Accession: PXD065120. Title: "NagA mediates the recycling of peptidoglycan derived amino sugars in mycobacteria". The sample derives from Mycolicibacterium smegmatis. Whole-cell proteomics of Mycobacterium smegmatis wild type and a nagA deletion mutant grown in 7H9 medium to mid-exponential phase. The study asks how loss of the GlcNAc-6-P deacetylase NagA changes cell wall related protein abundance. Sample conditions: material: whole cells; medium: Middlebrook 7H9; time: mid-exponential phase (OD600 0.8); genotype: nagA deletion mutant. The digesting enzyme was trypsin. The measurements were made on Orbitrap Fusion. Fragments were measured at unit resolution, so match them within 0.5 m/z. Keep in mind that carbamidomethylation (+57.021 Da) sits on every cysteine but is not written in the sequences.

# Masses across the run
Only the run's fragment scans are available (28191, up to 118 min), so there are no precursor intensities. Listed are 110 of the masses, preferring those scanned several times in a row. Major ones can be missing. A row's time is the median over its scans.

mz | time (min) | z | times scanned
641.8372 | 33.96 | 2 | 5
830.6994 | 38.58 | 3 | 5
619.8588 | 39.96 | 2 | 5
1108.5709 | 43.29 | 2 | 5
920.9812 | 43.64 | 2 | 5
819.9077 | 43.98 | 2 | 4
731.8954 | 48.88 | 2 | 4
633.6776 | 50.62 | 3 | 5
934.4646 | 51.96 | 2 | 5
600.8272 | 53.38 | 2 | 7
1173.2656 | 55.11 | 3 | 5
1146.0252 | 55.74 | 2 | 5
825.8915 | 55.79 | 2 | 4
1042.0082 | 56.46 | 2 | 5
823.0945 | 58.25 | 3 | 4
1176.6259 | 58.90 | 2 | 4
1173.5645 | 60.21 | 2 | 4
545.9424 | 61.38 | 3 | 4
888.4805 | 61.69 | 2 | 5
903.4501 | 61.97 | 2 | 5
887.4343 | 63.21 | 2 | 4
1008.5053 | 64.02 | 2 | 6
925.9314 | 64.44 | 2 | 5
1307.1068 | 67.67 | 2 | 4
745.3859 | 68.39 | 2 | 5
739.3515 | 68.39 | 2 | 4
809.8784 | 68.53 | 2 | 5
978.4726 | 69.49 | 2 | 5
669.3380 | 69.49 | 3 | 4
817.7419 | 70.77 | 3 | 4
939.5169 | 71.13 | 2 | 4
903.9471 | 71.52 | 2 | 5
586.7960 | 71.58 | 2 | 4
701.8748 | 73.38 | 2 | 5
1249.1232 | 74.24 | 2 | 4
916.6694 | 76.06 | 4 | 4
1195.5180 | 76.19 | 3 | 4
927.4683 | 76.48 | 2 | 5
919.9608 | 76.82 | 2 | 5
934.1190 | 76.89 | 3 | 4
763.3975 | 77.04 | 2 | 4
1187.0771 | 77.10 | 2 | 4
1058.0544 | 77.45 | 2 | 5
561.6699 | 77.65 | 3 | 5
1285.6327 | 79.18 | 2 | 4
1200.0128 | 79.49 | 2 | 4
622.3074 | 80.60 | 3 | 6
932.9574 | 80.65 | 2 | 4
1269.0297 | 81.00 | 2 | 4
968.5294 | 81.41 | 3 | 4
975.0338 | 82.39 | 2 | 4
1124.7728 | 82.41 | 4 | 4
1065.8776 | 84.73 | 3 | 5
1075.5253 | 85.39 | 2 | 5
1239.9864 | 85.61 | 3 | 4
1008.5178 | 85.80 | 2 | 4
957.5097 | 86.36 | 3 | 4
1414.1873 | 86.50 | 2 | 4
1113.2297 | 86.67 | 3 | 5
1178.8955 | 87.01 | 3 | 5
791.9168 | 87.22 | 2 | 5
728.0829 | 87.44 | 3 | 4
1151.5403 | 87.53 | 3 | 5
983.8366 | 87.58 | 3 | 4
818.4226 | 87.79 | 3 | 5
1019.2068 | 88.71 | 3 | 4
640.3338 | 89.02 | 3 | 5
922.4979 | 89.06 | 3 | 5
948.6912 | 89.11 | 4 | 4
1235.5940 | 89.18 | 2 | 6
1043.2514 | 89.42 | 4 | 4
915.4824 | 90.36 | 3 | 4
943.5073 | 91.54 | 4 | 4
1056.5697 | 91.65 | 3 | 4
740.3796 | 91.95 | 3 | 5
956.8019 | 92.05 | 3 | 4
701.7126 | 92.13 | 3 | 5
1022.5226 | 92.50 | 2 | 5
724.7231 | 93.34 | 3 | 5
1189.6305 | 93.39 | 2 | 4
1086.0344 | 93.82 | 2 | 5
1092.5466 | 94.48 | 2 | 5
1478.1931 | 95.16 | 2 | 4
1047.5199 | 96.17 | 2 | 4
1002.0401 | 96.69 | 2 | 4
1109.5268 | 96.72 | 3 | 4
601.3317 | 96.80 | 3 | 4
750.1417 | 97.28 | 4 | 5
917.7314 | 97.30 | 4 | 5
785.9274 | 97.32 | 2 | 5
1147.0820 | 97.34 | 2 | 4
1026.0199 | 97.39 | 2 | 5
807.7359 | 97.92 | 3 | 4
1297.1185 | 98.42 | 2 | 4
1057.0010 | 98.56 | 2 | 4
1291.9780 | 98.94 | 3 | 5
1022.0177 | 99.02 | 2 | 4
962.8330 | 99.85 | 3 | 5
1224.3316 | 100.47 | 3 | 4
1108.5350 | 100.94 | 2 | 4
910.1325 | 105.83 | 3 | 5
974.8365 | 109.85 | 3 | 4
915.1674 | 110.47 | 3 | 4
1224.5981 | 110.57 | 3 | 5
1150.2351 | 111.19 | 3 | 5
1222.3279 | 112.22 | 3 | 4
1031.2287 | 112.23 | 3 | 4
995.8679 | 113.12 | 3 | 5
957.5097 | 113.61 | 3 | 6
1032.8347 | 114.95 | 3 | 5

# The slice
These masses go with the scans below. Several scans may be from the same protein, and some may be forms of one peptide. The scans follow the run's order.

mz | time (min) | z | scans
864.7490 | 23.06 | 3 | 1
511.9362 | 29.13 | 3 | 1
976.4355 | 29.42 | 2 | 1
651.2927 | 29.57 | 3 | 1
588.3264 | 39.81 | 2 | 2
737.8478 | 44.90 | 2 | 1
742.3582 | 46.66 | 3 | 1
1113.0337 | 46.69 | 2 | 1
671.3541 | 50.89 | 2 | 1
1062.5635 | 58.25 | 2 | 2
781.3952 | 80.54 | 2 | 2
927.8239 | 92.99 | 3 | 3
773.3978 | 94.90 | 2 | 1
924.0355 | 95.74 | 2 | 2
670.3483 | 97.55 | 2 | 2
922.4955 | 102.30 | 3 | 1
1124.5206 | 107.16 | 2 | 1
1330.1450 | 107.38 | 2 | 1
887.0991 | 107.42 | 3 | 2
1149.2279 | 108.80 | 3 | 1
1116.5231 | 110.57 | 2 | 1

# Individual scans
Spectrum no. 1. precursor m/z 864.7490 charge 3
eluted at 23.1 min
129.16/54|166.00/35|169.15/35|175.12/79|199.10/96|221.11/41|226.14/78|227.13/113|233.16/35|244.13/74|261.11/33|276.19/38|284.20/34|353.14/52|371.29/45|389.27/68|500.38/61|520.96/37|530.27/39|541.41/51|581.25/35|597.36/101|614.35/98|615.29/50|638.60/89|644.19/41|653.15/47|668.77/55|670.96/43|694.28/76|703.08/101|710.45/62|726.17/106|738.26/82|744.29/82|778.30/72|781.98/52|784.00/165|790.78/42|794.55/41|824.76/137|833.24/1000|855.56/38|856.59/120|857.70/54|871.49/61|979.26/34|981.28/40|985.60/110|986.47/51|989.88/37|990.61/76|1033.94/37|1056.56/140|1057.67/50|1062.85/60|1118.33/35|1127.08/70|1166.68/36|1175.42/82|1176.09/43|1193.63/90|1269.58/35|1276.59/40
Peak assignments: [(221.11, "y2"), (226.14, "b2-H2O"), (227.13, "b2-NH3"), (244.13, "b2"), (530.27, "y5"), (614.35, "b6"), (615.29, "b6 iso1"), (694.28, "b7-NH3"), (856.59, "y15++"), (1175.42, "y22++"), (1269.58, "y11")]
Sequence: ENPEGSPAVKGEKPFTHEQHTATT (prob. 0.90)

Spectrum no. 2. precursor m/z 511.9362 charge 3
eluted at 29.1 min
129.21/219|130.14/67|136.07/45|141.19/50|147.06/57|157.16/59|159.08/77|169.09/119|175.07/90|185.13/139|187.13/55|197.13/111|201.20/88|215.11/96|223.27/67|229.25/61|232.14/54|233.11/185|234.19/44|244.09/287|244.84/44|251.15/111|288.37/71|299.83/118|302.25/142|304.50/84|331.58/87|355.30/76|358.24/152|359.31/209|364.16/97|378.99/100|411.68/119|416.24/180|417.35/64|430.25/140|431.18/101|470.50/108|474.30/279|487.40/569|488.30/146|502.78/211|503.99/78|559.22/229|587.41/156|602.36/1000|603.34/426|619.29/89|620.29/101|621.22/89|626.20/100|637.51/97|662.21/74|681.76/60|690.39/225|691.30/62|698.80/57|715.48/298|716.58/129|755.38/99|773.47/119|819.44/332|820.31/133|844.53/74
Peak assignments: [(147.06, "y1"), (358.24, "y6++"), (416.24, "y3"), (417.35, "y3 iso1"), (487.40, "y4"), (488.30, "y4 iso1"), (602.36, "y5"), (603.34, "y5 iso1"), (619.29, "b5"), (637.51, "y11++"), (690.39, "b6"), (691.30, "b6 iso1"), (715.48, "y6"), (716.58, "y6 iso1"), (819.44, "b7"), (820.31, "b7 iso1"), (844.53, "y7")]
Sequence: M[+15.9949]IKDDAEIDALRK (prob. 0.99)

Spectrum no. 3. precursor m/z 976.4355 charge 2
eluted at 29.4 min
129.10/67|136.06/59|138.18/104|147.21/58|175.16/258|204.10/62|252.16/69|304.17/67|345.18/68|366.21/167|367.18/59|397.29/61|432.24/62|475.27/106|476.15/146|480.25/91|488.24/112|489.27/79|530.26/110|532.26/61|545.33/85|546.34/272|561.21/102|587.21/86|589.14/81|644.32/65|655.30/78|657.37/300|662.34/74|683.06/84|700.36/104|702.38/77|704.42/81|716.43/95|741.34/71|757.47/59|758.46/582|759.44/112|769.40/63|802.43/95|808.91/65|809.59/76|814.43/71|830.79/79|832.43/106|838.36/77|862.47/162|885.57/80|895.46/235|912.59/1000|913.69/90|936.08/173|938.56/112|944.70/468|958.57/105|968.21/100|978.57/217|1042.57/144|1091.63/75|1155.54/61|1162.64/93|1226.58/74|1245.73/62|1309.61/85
Peak assignments: [(175.16, "y1"), (204.10, "b2-NH3"), (345.18, "y3"), (432.24, "y4"), (480.25, "a5"), (546.34, "y5"), (561.21, "b6-H2O"), (644.32, "y6-NH3"), (741.34, "y7-NH3"), (758.46, "y7"), (759.44, "y7 iso1"), (769.40, "a8"), (895.46, "y8"), (1042.57, "y9"), (1155.54, "y10"), (1226.58, "y11")]
Sequence: YGEGTAM[+15.9949]AIM[+15.9949]HPDNSVAR (prob. 0.99)

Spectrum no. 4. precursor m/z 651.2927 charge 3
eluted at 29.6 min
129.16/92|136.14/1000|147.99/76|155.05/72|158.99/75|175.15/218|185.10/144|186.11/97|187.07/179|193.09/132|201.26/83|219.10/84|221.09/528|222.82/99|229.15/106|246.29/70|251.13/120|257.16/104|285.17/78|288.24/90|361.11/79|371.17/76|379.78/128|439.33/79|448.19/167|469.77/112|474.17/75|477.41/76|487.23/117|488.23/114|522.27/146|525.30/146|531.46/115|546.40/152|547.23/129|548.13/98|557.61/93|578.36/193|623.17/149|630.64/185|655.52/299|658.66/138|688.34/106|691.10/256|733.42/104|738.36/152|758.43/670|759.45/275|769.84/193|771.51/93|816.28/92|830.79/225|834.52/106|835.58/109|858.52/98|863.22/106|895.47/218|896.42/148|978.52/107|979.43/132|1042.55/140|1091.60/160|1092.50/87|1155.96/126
Same neutral mass as scan 3, at another charge and at about the same time. Shared peaks include scan 3's y1, y5, y7, y8 and y9.
Peak assignments: [(136.14, "imm. Y"), (175.15, "y1"), (193.09, "a2"), (221.09, "b2"), (229.15, "y2-NH3"), (246.29, "y2"), (379.78, "y7++"), (546.40, "y5"), (578.36, "y10++"), (758.43, "y7"), (759.45, "y7 iso1"), (895.47, "y8"), (896.42, "y8 iso1"), (1042.55, "y9")]
Sequence: YGEGTAM[+15.9949]AIM[+15.9949]HPDNSVAR (prob. 0.90)

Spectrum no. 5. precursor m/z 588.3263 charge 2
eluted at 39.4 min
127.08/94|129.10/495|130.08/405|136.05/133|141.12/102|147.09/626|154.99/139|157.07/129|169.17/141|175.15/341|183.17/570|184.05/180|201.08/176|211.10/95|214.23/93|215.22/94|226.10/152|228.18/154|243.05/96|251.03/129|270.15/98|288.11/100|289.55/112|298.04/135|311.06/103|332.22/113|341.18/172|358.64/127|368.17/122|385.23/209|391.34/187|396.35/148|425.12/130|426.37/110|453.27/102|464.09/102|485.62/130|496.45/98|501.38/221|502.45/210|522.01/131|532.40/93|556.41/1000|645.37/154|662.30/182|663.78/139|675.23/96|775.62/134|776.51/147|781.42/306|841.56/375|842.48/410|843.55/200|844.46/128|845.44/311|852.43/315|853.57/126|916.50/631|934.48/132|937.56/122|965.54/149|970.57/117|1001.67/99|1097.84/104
Peak assignments: [(129.10, "a1"), (147.09, "y1"), (270.15, "b2"), (368.17, "b3-NH3"), (385.23, "b3"), (396.35, "y7++"), (532.40, "b4"), (645.37, "b5"), (845.44, "b7"), (916.50, "b8")]
Sequence: RLDM[+15.9949]LAEAIK (prob. 0.99)

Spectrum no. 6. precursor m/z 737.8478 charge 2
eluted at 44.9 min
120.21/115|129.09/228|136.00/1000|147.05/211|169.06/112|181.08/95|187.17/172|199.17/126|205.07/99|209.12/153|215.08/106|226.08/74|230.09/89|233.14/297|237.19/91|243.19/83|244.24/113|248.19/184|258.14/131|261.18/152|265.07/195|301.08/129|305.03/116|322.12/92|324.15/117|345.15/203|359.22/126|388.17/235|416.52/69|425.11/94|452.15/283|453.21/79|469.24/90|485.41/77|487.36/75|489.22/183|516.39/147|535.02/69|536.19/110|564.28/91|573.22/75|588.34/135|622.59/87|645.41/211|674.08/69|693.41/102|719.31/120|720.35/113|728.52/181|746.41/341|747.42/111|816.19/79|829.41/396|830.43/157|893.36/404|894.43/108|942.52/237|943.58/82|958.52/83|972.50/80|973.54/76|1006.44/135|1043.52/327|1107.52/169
Peak assignments: [(129.09, "y1-H2O"), (136.00, "imm. Y"), (147.05, "y1"), (187.17, "b2-H2O"), (205.07, "b2"), (226.08, "y2-H2O"), (244.24, "y2"), (301.08, "y3"), (388.17, "y4"), (469.24, "b4"), (516.39, "y5"), (564.28, "b5-H2O"), (645.41, "y6"), (746.41, "y7"), (747.42, "y7 iso1"), (893.36, "y8"), (894.43, "y8 iso1"), (1006.44, "y9"), (1107.52, "y10")]
Sequence: FGYTLM[+15.9949]TEQSGPK (prob. 0.99)

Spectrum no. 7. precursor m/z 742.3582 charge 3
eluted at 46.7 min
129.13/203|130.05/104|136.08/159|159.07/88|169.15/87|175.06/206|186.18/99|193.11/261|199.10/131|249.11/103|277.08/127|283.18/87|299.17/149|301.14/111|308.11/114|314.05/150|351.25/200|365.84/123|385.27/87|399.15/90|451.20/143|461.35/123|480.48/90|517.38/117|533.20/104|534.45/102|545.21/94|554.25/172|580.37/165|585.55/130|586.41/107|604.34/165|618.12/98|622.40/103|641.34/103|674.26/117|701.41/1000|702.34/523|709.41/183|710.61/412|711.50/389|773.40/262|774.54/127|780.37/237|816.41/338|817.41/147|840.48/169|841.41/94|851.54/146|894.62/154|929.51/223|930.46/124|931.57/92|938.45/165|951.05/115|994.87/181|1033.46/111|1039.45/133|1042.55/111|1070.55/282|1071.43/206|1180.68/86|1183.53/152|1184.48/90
Peak assignments: [(175.06, "y1"), (199.10, "b2-NH3"), (299.17, "b3-H2O"), (351.25, "y6++"), (533.20, "y4"), (604.34, "y5"), (701.41, "y6"), (702.34, "y6 iso1"), (816.41, "y7"), (817.41, "y7 iso1"), (929.51, "y8"), (930.46, "y8 iso1"), (1042.55, "y9"), (1070.55, "b10"), (1071.43, "b10 iso1"), (1183.53, "b11"), (1184.48, "b11 iso1")]
Sequence: KSTSSDM[+15.9949]TSEILLDPAQTER (prob. 0.90)

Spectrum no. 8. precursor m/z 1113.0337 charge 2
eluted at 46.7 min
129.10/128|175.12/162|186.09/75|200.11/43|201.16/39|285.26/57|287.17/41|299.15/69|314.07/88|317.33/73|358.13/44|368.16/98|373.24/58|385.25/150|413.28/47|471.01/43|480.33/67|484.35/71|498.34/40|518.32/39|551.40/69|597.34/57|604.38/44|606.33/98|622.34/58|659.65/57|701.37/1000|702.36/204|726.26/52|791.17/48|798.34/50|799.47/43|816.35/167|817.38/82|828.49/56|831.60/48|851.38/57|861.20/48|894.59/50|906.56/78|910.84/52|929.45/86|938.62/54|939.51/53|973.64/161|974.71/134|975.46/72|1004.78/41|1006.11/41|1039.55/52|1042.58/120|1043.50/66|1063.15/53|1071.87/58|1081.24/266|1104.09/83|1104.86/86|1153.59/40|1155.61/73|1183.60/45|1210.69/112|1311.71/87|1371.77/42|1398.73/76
Same neutral mass as scan 7, in a different charge state and at about the same time. Recurring here: that scan's b11, y1, y5, y6, y7, y8 and y9.
Peak assignments: [(175.12, "y1"), (287.17, "y2-NH3"), (299.15, "b3-H2O"), (317.33, "b3"), (604.38, "y5"), (606.33, "b6"), (701.37, "y6"), (702.36, "y6 iso1"), (798.34, "y7-H2O"), (816.35, "y7"), (817.38, "y7 iso1"), (929.45, "y8"), (1042.58, "y9"), (1043.50, "y9 iso1"), (1104.09, "p-H2O++"), (1104.86, "p-NH3++"), (1155.61, "y10"), (1183.60, "b11"), (1371.77, "y12")]
Sequence: KSTSSDM[+15.9949]TSEILLDPAQTER (prob. 0.99)

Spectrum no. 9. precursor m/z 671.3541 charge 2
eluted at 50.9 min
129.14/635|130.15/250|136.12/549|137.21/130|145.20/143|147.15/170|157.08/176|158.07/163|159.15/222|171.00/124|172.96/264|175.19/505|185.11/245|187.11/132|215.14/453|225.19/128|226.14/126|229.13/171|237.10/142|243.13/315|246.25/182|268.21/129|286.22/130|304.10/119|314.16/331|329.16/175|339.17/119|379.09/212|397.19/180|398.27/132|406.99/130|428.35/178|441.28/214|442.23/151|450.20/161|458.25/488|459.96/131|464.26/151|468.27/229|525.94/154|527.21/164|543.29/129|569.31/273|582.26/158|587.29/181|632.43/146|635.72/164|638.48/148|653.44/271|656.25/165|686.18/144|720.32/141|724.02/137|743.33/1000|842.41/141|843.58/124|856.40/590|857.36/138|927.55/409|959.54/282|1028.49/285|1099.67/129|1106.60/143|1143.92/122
Peak assignments: [(157.08, "y1-H2O"), (175.19, "y1"), (215.14, "a2"), (225.19, "b2-H2O"), (243.13, "b2"), (286.22, "a3"), (304.10, "y2"), (314.16, "b3"), (397.19, "b4-H2O"), (458.25, "y4"), (464.26, "y9++"), (468.27, "b5-H2O"), (569.31, "y5-H2O"), (587.29, "y5"), (656.25, "b7"), (743.33, "y7"), (856.40, "y8"), (857.36, "y8 iso1"), (927.55, "y9"), (1028.49, "y10"), (1099.67, "y11")]
Sequence: ELATALGVEPGER (prob. 0.99)

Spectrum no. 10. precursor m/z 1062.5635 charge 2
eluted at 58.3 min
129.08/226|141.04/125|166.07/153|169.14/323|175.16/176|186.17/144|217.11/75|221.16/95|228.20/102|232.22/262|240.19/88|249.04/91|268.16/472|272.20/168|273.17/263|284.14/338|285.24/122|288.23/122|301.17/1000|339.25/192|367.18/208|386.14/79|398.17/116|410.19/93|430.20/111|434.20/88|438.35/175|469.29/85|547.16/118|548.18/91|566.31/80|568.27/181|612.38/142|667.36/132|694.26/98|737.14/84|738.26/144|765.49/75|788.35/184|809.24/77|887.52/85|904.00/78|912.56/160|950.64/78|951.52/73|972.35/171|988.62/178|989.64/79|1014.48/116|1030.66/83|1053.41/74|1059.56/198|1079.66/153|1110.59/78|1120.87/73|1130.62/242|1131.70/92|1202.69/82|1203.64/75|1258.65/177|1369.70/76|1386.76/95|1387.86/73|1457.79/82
Peak assignments: [(175.16, "y1"), (232.22, "y2"), (273.17, "a2"), (284.14, "b2-NH3"), (301.17, "b2"), (398.17, "b3"), (434.20, "y4"), (469.29, "b4"), (547.16, "y5"), (568.27, "b5"), (667.36, "b6"), (738.26, "b7"), (788.35, "y7"), (887.52, "y8"), (912.56, "y18++"), (988.62, "y9"), (989.64, "y9 iso1"), (1053.41, "p-H2O++"), (1059.56, "y10"), (1130.62, "y11"), (1131.70, "y11 iso1"), (1258.65, "y12"), (1369.70, "y13-NH3"), (1386.76, "y13"), (1387.86, "y13 iso1"), (1457.79, "y14")]
Sequence: YHPAVVAQQAATVQILSDGR (prob. 0.99)

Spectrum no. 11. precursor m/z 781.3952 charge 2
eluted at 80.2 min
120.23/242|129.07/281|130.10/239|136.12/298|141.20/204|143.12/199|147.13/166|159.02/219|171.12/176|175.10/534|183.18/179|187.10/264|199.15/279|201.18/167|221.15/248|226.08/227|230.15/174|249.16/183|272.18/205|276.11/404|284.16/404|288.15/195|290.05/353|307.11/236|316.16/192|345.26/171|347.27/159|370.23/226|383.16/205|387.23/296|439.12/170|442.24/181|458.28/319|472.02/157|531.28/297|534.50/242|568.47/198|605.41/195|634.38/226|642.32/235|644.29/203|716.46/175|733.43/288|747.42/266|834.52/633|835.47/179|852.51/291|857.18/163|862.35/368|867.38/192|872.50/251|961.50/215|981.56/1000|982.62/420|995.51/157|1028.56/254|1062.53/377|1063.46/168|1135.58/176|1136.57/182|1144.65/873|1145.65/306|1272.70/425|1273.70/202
Peak assignments: [(120.23, "imm. F"), (136.12, "imm. Y"), (143.12, "b2"), (175.10, "y1"), (272.18, "b3-H2O"), (288.15, "y2"), (290.05, "b3"), (370.23, "y3-NH3"), (387.23, "y3"), (605.41, "y5"), (716.46, "y6-NH3"), (733.43, "y6"), (834.52, "y7"), (835.47, "y7 iso1"), (981.56, "y8"), (982.62, "y8 iso1"), (1028.56, "b9"), (1144.65, "y9"), (1145.65, "y9 iso1"), (1272.70, "y10"), (1273.70, "y10 iso1")]
Sequence: AAM[+15.9949]QYFTQAFVLR (prob. 0.99)

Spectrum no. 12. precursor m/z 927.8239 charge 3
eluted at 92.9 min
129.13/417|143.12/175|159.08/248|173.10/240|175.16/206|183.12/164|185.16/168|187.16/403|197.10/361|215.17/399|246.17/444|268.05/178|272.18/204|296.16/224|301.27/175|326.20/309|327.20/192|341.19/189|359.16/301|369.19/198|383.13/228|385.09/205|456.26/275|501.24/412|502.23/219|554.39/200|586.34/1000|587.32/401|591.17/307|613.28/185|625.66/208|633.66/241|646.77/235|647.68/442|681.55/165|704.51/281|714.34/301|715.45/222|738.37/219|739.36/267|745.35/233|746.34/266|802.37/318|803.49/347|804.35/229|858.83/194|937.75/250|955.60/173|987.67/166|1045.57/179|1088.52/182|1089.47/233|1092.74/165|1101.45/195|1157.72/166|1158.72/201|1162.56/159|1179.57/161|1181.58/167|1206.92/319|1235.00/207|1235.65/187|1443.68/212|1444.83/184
Peak assignments: [(159.08, "imm. W"), (175.16, "y1"), (187.16, "a2"), (197.10, "b2-H2O"), (215.17, "b2"), (246.17, "y2"), (296.16, "b3-H2O"), (586.34, "y6"), (587.32, "y6 iso1"), (591.17, "y17+++"), (714.34, "y7"), (738.37, "b14-H2O++"), (987.67, "y9"), (1088.52, "y10"), (1101.45, "y20++"), (1157.72, "y21++"), (1235.00, "y23++")]
Sequence: ITVGPLDEWSLKPGTVTSWQPTAAAR (prob. 0.90)

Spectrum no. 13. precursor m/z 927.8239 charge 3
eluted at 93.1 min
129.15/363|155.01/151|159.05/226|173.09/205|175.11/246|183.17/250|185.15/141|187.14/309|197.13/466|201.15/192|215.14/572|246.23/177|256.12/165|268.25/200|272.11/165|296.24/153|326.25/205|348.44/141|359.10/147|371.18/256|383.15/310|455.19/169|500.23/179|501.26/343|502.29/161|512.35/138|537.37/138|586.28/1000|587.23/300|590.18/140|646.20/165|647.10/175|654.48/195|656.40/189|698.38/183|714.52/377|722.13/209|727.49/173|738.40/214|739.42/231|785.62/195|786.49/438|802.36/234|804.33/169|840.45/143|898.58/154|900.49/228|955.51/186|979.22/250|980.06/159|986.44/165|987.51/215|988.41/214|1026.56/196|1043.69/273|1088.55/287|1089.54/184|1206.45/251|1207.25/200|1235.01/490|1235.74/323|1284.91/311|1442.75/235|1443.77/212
Same precursor as scan 12 and at about the same time. Shared peaks include that scan's b2, y1, y2, y6, y7, y9, y10 and y23++.
Peak assignments: [(159.05, "imm. W"), (175.11, "y1"), (187.14, "a2"), (197.13, "b2-H2O"), (215.14, "b2"), (246.23, "y2"), (296.24, "b3-H2O"), (371.18, "b4"), (586.28, "y6"), (587.23, "y6 iso1"), (714.52, "y7"), (722.13, "y14++"), (738.40, "b14-H2O++"), (900.49, "y8"), (979.22, "y18++"), (987.51, "y9"), (1043.69, "y19++"), (1088.55, "y10"), (1089.54, "y10 iso1"), (1206.45, "y22++"), (1235.01, "y23++"), (1442.75, "y14"), (1443.77, "y14 iso1")]
Sequence: ITVGPLDEWSLKPGTVTSWQPTAAAR (prob. 0.99)

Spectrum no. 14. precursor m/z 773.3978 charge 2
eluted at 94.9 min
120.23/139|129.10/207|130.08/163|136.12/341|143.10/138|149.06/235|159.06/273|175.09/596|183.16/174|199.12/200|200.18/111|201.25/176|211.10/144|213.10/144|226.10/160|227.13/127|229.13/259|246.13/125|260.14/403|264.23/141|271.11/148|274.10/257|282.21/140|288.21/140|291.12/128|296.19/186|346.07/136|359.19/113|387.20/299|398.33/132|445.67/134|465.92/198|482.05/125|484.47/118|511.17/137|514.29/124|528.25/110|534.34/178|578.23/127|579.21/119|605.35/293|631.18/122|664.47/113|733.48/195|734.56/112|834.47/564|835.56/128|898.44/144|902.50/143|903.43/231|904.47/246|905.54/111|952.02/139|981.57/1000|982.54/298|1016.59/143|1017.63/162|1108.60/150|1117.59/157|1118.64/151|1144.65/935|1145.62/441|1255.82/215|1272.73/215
Compared with scan 11, this peptide measures about 15.99 Da lighter. Shared peaks include scan 11's y2, y3, y5, y6, y7, y8, y9 and y10. Shifted by that mass: scan 11's b3 to 274.10.
Peak assignments: [(136.12, "imm. Y"), (143.10, "b2"), (175.09, "y1"), (246.13, "a3"), (274.10, "b3"), (288.21, "y2"), (387.20, "y3"), (534.34, "y4"), (605.35, "y5"), (733.48, "y6"), (734.56, "y6 iso1"), (834.47, "y7"), (835.56, "y7 iso1"), (981.57, "y8"), (982.54, "y8 iso1"), (1144.65, "y9"), (1145.62, "y9 iso1"), (1272.73, "y10")]
Sequence: AAMQYFTQAFVLR (prob. 0.99)

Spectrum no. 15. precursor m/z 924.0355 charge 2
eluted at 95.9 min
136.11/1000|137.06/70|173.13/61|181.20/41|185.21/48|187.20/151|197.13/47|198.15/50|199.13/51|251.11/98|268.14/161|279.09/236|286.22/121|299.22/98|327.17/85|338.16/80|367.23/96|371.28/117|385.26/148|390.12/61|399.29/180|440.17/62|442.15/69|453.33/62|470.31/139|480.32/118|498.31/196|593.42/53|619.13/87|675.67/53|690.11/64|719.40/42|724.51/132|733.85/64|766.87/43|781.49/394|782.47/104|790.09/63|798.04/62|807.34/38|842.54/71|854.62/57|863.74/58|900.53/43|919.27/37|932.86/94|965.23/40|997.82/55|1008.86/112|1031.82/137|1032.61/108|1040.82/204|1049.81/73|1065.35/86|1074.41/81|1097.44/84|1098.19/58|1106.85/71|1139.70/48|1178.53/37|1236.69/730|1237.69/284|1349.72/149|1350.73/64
Peak assignments: [(187.20, "a2"), (197.13, "b2-H2O"), (198.15, "b2-NH3"), (268.14, "b3-H2O"), (286.22, "b3"), (371.28, "y3"), (399.29, "b4"), (453.33, "y4-NH3"), (470.31, "y4"), (480.32, "b5-H2O"), (498.31, "b5"), (593.42, "b6-H2O"), (619.13, "y12++"), (781.49, "y7"), (782.47, "y7 iso1"), (1139.70, "y11"), (1236.69, "y12"), (1237.69, "y12 iso1"), (1349.72, "y13"), (1350.73, "y13 iso1")]
Sequence: LTALVLPADGDPTIVVPR (prob. 0.90)

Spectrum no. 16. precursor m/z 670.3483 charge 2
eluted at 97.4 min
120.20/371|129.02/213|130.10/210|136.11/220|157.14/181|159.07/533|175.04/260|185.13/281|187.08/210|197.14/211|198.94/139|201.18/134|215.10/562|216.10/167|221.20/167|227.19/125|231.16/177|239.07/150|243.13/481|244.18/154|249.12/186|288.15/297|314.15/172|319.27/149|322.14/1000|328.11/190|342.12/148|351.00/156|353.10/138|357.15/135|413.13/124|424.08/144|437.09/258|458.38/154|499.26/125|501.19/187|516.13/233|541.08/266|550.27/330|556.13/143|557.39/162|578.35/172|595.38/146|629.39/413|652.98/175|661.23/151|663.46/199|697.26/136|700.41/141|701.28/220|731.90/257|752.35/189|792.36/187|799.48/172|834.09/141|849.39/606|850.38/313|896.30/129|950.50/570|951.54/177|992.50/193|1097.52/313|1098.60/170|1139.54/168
Peak assignments: [(120.20, "imm. F"), (157.14, "y1-H2O"), (175.04, "y1"), (215.10, "a2"), (243.13, "b2"), (322.14, "y2"), (437.09, "y3"), (550.27, "y4"), (661.23, "p-H2O++"), (663.46, "y5"), (792.36, "y6"), (849.39, "y7"), (850.38, "y7 iso1"), (950.50, "y8"), (951.54, "y8 iso1"), (1097.52, "y9"), (1098.60, "y9 iso1")]
Sequence: ELFTGELIDFR (prob. 0.99)

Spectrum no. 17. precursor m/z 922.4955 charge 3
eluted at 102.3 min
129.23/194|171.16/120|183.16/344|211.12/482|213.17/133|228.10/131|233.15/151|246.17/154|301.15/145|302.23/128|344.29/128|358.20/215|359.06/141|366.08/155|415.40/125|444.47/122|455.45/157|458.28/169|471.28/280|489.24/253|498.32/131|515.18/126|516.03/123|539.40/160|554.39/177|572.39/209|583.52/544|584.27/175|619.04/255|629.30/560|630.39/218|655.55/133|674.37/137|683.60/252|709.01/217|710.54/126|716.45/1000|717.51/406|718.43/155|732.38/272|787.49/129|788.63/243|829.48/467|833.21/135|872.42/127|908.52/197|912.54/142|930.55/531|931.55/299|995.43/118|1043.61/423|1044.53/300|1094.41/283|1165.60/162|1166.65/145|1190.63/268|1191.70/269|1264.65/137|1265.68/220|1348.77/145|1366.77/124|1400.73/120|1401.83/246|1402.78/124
Peak assignments: [(246.17, "y2"), (301.15, "b3"), (415.40, "y9++"), (458.28, "y4"), (498.32, "y5-NH3 or b9++"), (515.18, "y5"), (554.39, "y6-H2O"), (572.39, "y6"), (583.52, "b11++"), (629.30, "y7"), (630.39, "y7 iso1"), (674.37, "b13-H2O++"), (683.60, "b13++"), (716.45, "y8"), (717.51, "y8 iso1"), (732.38, "b14++ or b21+++"), (788.63, "b15++"), (829.48, "y9"), (908.52, "b8"), (912.54, "y10-H2O"), (930.55, "y10"), (931.55, "y10 iso1"), (995.43, "b9"), (1043.61, "y11"), (1044.53, "y11 iso1"), (1165.60, "b11"), (1166.65, "b11 iso1"), (1190.63, "y12"), (1264.65, "b12"), (1400.73, "y14")]
Sequence: DGKDEIIHSVAVTPLFLTLSGGGPDVK (prob. 0.99)

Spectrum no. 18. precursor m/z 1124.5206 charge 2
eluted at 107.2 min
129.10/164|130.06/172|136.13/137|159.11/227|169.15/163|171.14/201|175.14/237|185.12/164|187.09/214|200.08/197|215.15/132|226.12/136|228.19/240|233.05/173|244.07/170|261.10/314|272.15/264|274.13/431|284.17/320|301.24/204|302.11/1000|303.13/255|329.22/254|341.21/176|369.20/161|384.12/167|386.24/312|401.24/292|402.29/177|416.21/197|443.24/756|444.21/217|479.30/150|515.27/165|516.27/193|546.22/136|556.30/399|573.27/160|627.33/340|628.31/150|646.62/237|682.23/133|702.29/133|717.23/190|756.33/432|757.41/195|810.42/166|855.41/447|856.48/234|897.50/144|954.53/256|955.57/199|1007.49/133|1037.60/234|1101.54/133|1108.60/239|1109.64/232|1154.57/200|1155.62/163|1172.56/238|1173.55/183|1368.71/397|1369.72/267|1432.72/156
Peak assignments: [(136.13, "imm. Y"), (159.11, "imm. W"), (175.14, "y1"), (215.15, "y2-NH3"), (274.13, "a2"), (284.17, "b2-H2O"), (302.11, "b2"), (329.22, "y3"), (369.20, "y4-NH3"), (386.24, "y4"), (401.24, "b3"), (443.24, "y5"), (444.21, "y5 iso1"), (516.27, "b4"), (556.30, "y6"), (573.27, "b5"), (627.33, "y7"), (628.31, "y7 iso1"), (702.29, "b6"), (756.33, "y8"), (757.41, "y8 iso1"), (855.41, "y9"), (856.48, "y9 iso1"), (954.53, "y10"), (955.57, "y10 iso1"), (1101.54, "y11"), (1154.57, "y12-H2O"), (1172.56, "y12"), (1173.55, "y12 iso1"), (1432.72, "y14")]
Sequence: DWVDGENPYAM[+15.9949]VVEALGGPGR (prob. 0.99)

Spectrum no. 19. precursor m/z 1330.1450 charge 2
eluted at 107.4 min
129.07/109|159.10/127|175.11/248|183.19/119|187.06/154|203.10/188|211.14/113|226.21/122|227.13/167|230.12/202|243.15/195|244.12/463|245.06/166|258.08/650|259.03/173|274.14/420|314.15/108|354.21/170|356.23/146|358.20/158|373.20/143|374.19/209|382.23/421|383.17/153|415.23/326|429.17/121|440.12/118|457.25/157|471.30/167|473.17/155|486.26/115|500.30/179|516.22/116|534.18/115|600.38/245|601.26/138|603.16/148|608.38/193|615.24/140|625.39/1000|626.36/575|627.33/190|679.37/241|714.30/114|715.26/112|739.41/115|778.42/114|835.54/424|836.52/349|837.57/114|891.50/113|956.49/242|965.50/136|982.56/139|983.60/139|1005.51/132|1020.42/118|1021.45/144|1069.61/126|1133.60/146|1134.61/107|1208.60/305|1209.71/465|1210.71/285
Peak assignments: [(129.07, "y1-H2O"), (159.10, "imm. W"), (226.21, "y2-H2O"), (227.13, "y2-NH3"), (230.12, "a2"), (244.12, "y2"), (258.08, "b2"), (358.20, "y3"), (415.23, "y4"), (500.30, "b4"), (608.38, "y6-NH3"), (625.39, "y6"), (835.54, "y8"), (965.50, "y9-NH3"), (982.56, "y9"), (1208.60, "y11")]
Sequence: AWIEFAEDNNGGFPEFPLPLGNPK (prob. 0.90)

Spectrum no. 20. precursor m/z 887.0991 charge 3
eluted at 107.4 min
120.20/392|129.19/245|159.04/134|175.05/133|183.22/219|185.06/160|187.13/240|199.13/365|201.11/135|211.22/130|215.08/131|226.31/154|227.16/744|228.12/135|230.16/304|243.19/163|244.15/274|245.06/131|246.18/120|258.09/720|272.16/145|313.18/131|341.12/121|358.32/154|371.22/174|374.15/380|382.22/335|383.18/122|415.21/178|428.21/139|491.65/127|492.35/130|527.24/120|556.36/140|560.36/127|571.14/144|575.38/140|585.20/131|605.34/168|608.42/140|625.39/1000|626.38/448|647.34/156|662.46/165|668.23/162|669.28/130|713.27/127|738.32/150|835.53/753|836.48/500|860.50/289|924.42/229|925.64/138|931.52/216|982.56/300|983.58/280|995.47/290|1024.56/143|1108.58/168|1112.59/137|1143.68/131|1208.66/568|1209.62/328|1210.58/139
Same neutral mass as scan 19, in a different charge state and at about the same time. Recurring here: that scan's b2, y2, y3, y4, y6, y8, y9 and y11.
Peak assignments: [(120.20, "imm. F"), (159.04, "imm. W"), (227.16, "y2-NH3"), (230.16, "a2"), (244.15, "y2"), (258.09, "b2"), (313.18, "y6++"), (341.12, "y3-NH3"), (358.32, "y3"), (371.22, "b3"), (415.21, "y4"), (556.36, "y10++"), (625.39, "y6"), (626.38, "y6 iso1"), (647.34, "b5"), (738.32, "y7"), (835.53, "y8"), (836.48, "y8 iso1"), (982.56, "y9"), (1208.66, "y11"), (1209.62, "y11 iso1")]
Sequence: AWIEFAEDNNGGFPEFPLPLGNPK (prob. 0.99)

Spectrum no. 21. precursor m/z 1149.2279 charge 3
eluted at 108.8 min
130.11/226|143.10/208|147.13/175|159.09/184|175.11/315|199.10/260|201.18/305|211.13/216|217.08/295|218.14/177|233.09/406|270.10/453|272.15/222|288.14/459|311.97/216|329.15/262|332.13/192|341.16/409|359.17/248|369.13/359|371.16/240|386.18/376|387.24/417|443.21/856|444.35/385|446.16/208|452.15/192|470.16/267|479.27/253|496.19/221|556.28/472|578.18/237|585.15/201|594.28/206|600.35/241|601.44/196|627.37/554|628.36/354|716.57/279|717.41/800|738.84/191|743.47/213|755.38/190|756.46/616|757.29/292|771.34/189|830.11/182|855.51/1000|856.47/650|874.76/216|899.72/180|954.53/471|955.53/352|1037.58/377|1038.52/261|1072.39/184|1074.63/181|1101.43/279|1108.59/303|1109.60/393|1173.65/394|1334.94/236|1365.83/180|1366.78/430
Against scan 18, the neutral mass is about 1197.64 Da heavier. Shared peaks include scan 18's y4, y5, y6, y7, y8, y9, y10 and y11.
Peak assignments: [(159.09, "imm. W"), (175.11, "y1"), (199.10, "b2-H2O"), (217.08, "b2"), (270.10, "b3-H2O"), (288.14, "b3"), (329.15, "y3"), (369.13, "b4-H2O"), (386.18, "y4"), (387.24, "b4"), (443.21, "y5"), (470.16, "b5-H2O"), (556.28, "y6"), (627.37, "y7"), (755.38, "b8-H2O"), (756.46, "y8"), (757.29, "y8 iso1"), (855.51, "y9"), (856.47, "y9 iso1"), (954.53, "y10"), (955.53, "y10 iso1"), (1101.43, "y11"), (1365.83, "y26++")]
Sequence: ESAVTDLGVAVRDWVDGENPYAM[+15.9949]VVEALGGPGR (prob. 0.90)

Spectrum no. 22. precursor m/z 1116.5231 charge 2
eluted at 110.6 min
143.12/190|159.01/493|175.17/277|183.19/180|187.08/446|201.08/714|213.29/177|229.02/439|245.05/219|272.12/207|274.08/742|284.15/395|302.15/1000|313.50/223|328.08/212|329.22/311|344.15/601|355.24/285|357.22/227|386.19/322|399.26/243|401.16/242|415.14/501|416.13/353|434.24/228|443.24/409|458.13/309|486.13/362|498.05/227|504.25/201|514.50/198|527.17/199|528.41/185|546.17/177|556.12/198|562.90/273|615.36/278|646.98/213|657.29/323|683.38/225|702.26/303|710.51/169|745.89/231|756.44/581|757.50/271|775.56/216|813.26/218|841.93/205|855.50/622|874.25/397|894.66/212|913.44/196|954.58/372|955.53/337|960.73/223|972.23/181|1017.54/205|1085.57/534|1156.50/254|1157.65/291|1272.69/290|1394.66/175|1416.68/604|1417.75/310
Relative to scan 18, the neutral mass is about 15.99 Da lighter. The peaks in common include that scan's b6, y1, y3, y4, y5, y8, y9 and y10. Moved by the same mass: that scan's y11 to 1085.57, y12 to 1156.50, y14 to 1416.68.
Peak assignments: [(159.01, "imm. W"), (175.17, "y1"), (274.08, "a2"), (284.15, "b2-H2O"), (302.15, "b2"), (329.22, "y3"), (386.19, "y4"), (401.16, "b3"), (443.24, "y5"), (702.26, "b6"), (756.44, "y8"), (757.50, "y8 iso1"), (855.50, "y9"), (913.44, "b8"), (954.58, "y10"), (1085.57, "y11"), (1156.50, "y12"), (1416.68, "y14"), (1417.75, "y14 iso1")]
Sequence: DWVDGENPYAMVVEALGGPGR (prob. 0.99)

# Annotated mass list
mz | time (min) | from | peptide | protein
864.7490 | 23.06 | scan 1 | ENPEGSPAVKGEKPFTHEQHTATT | Catalase (I7FUD1)
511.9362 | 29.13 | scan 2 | M[+15.9949]IKDDAEIDALRK | pepE
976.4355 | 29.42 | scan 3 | YGEGTAM[+15.9949]AIM[+15.9949]HPDNSVAR | papA3
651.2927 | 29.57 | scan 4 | YGEGTAM[+15.9949]AIM[+15.9949]HPDNSVAR | papA3
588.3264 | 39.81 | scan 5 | RLDM[+15.9949]LAEAIK | Dehydrogenase (A0QTC7)
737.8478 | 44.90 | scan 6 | FGYTLM[+15.9949]TEQSGPK | Dehydrogenase (A0QTC7)
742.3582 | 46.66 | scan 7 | KSTSSDM[+15.9949]TSEILLDPAQTER | papA3
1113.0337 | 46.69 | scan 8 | KSTSSDM[+15.9949]TSEILLDPAQTER | papA3
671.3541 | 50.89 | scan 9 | ELATALGVEPGER | murB
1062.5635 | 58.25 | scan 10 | YHPAVVAQQAATVQILSDGR | Dehydrogenase (A0QTC7)
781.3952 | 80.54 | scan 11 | AAM[+15.9949]QYFTQAFVLR | Catalase (I7FUD1)
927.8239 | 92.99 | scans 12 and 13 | ITVGPLDEWSLKPGTVTSWQPTAAAR | papA3
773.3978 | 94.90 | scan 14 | AAMQYFTQAFVLR | Catalase (I7FUD1)
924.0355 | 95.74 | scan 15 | LTALVLPADGDPTIVVPR | pepE
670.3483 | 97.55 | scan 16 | ELFTGELIDFR | Dehydrogenase (A0QTC7)
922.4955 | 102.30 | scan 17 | DGKDEIIHSVAVTPLFLTLSGGGPDVK | Catalase (I7FUD1)
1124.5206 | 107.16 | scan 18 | DWVDGENPYAM[+15.9949]VVEALGGPGR | pepE
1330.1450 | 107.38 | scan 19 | AWIEFAEDNNGGFPEFPLPLGNPK | papA3
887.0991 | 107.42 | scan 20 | AWIEFAEDNNGGFPEFPLPLGNPK | papA3
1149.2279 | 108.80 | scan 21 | ESAVTDLGVAVRDWVDGENPYAM[+15.9949]VVEALGGPGR | pepE
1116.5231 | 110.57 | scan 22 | DWVDGENPYAMVVEALGGPGR | pepE

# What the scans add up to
- Scans 1, 11, 14 and 17: 3 peptides of Catalase (MSMEI_6052, I7FUD1). These scans cover residues 38-50, 106-132 and 274-297 of its 297 residues.
- Scans 2, 15, 18, 21 and 22: 4 peptides of Dipeptidase pepE (pepE, I7GCC9). These scans cover residues 52-69, 77-109 and 145-157 of its 375 residues.
- Scans 3, 4, 7, 8, 12, 13, 19 and 20: 4 peptides of PapA3 (papA3, Q2M5K5). These scans cover residues 70-95, 295-338 and 493-510 of its 537 residues.
- Scans 5, 6, 10 and 16: 4 peptides of Dehydrogenase (MSMEG_1794, A0QTC7). These scans cover residues 11-23, 86-105, 131-140 and 144-154 of its 335 residues.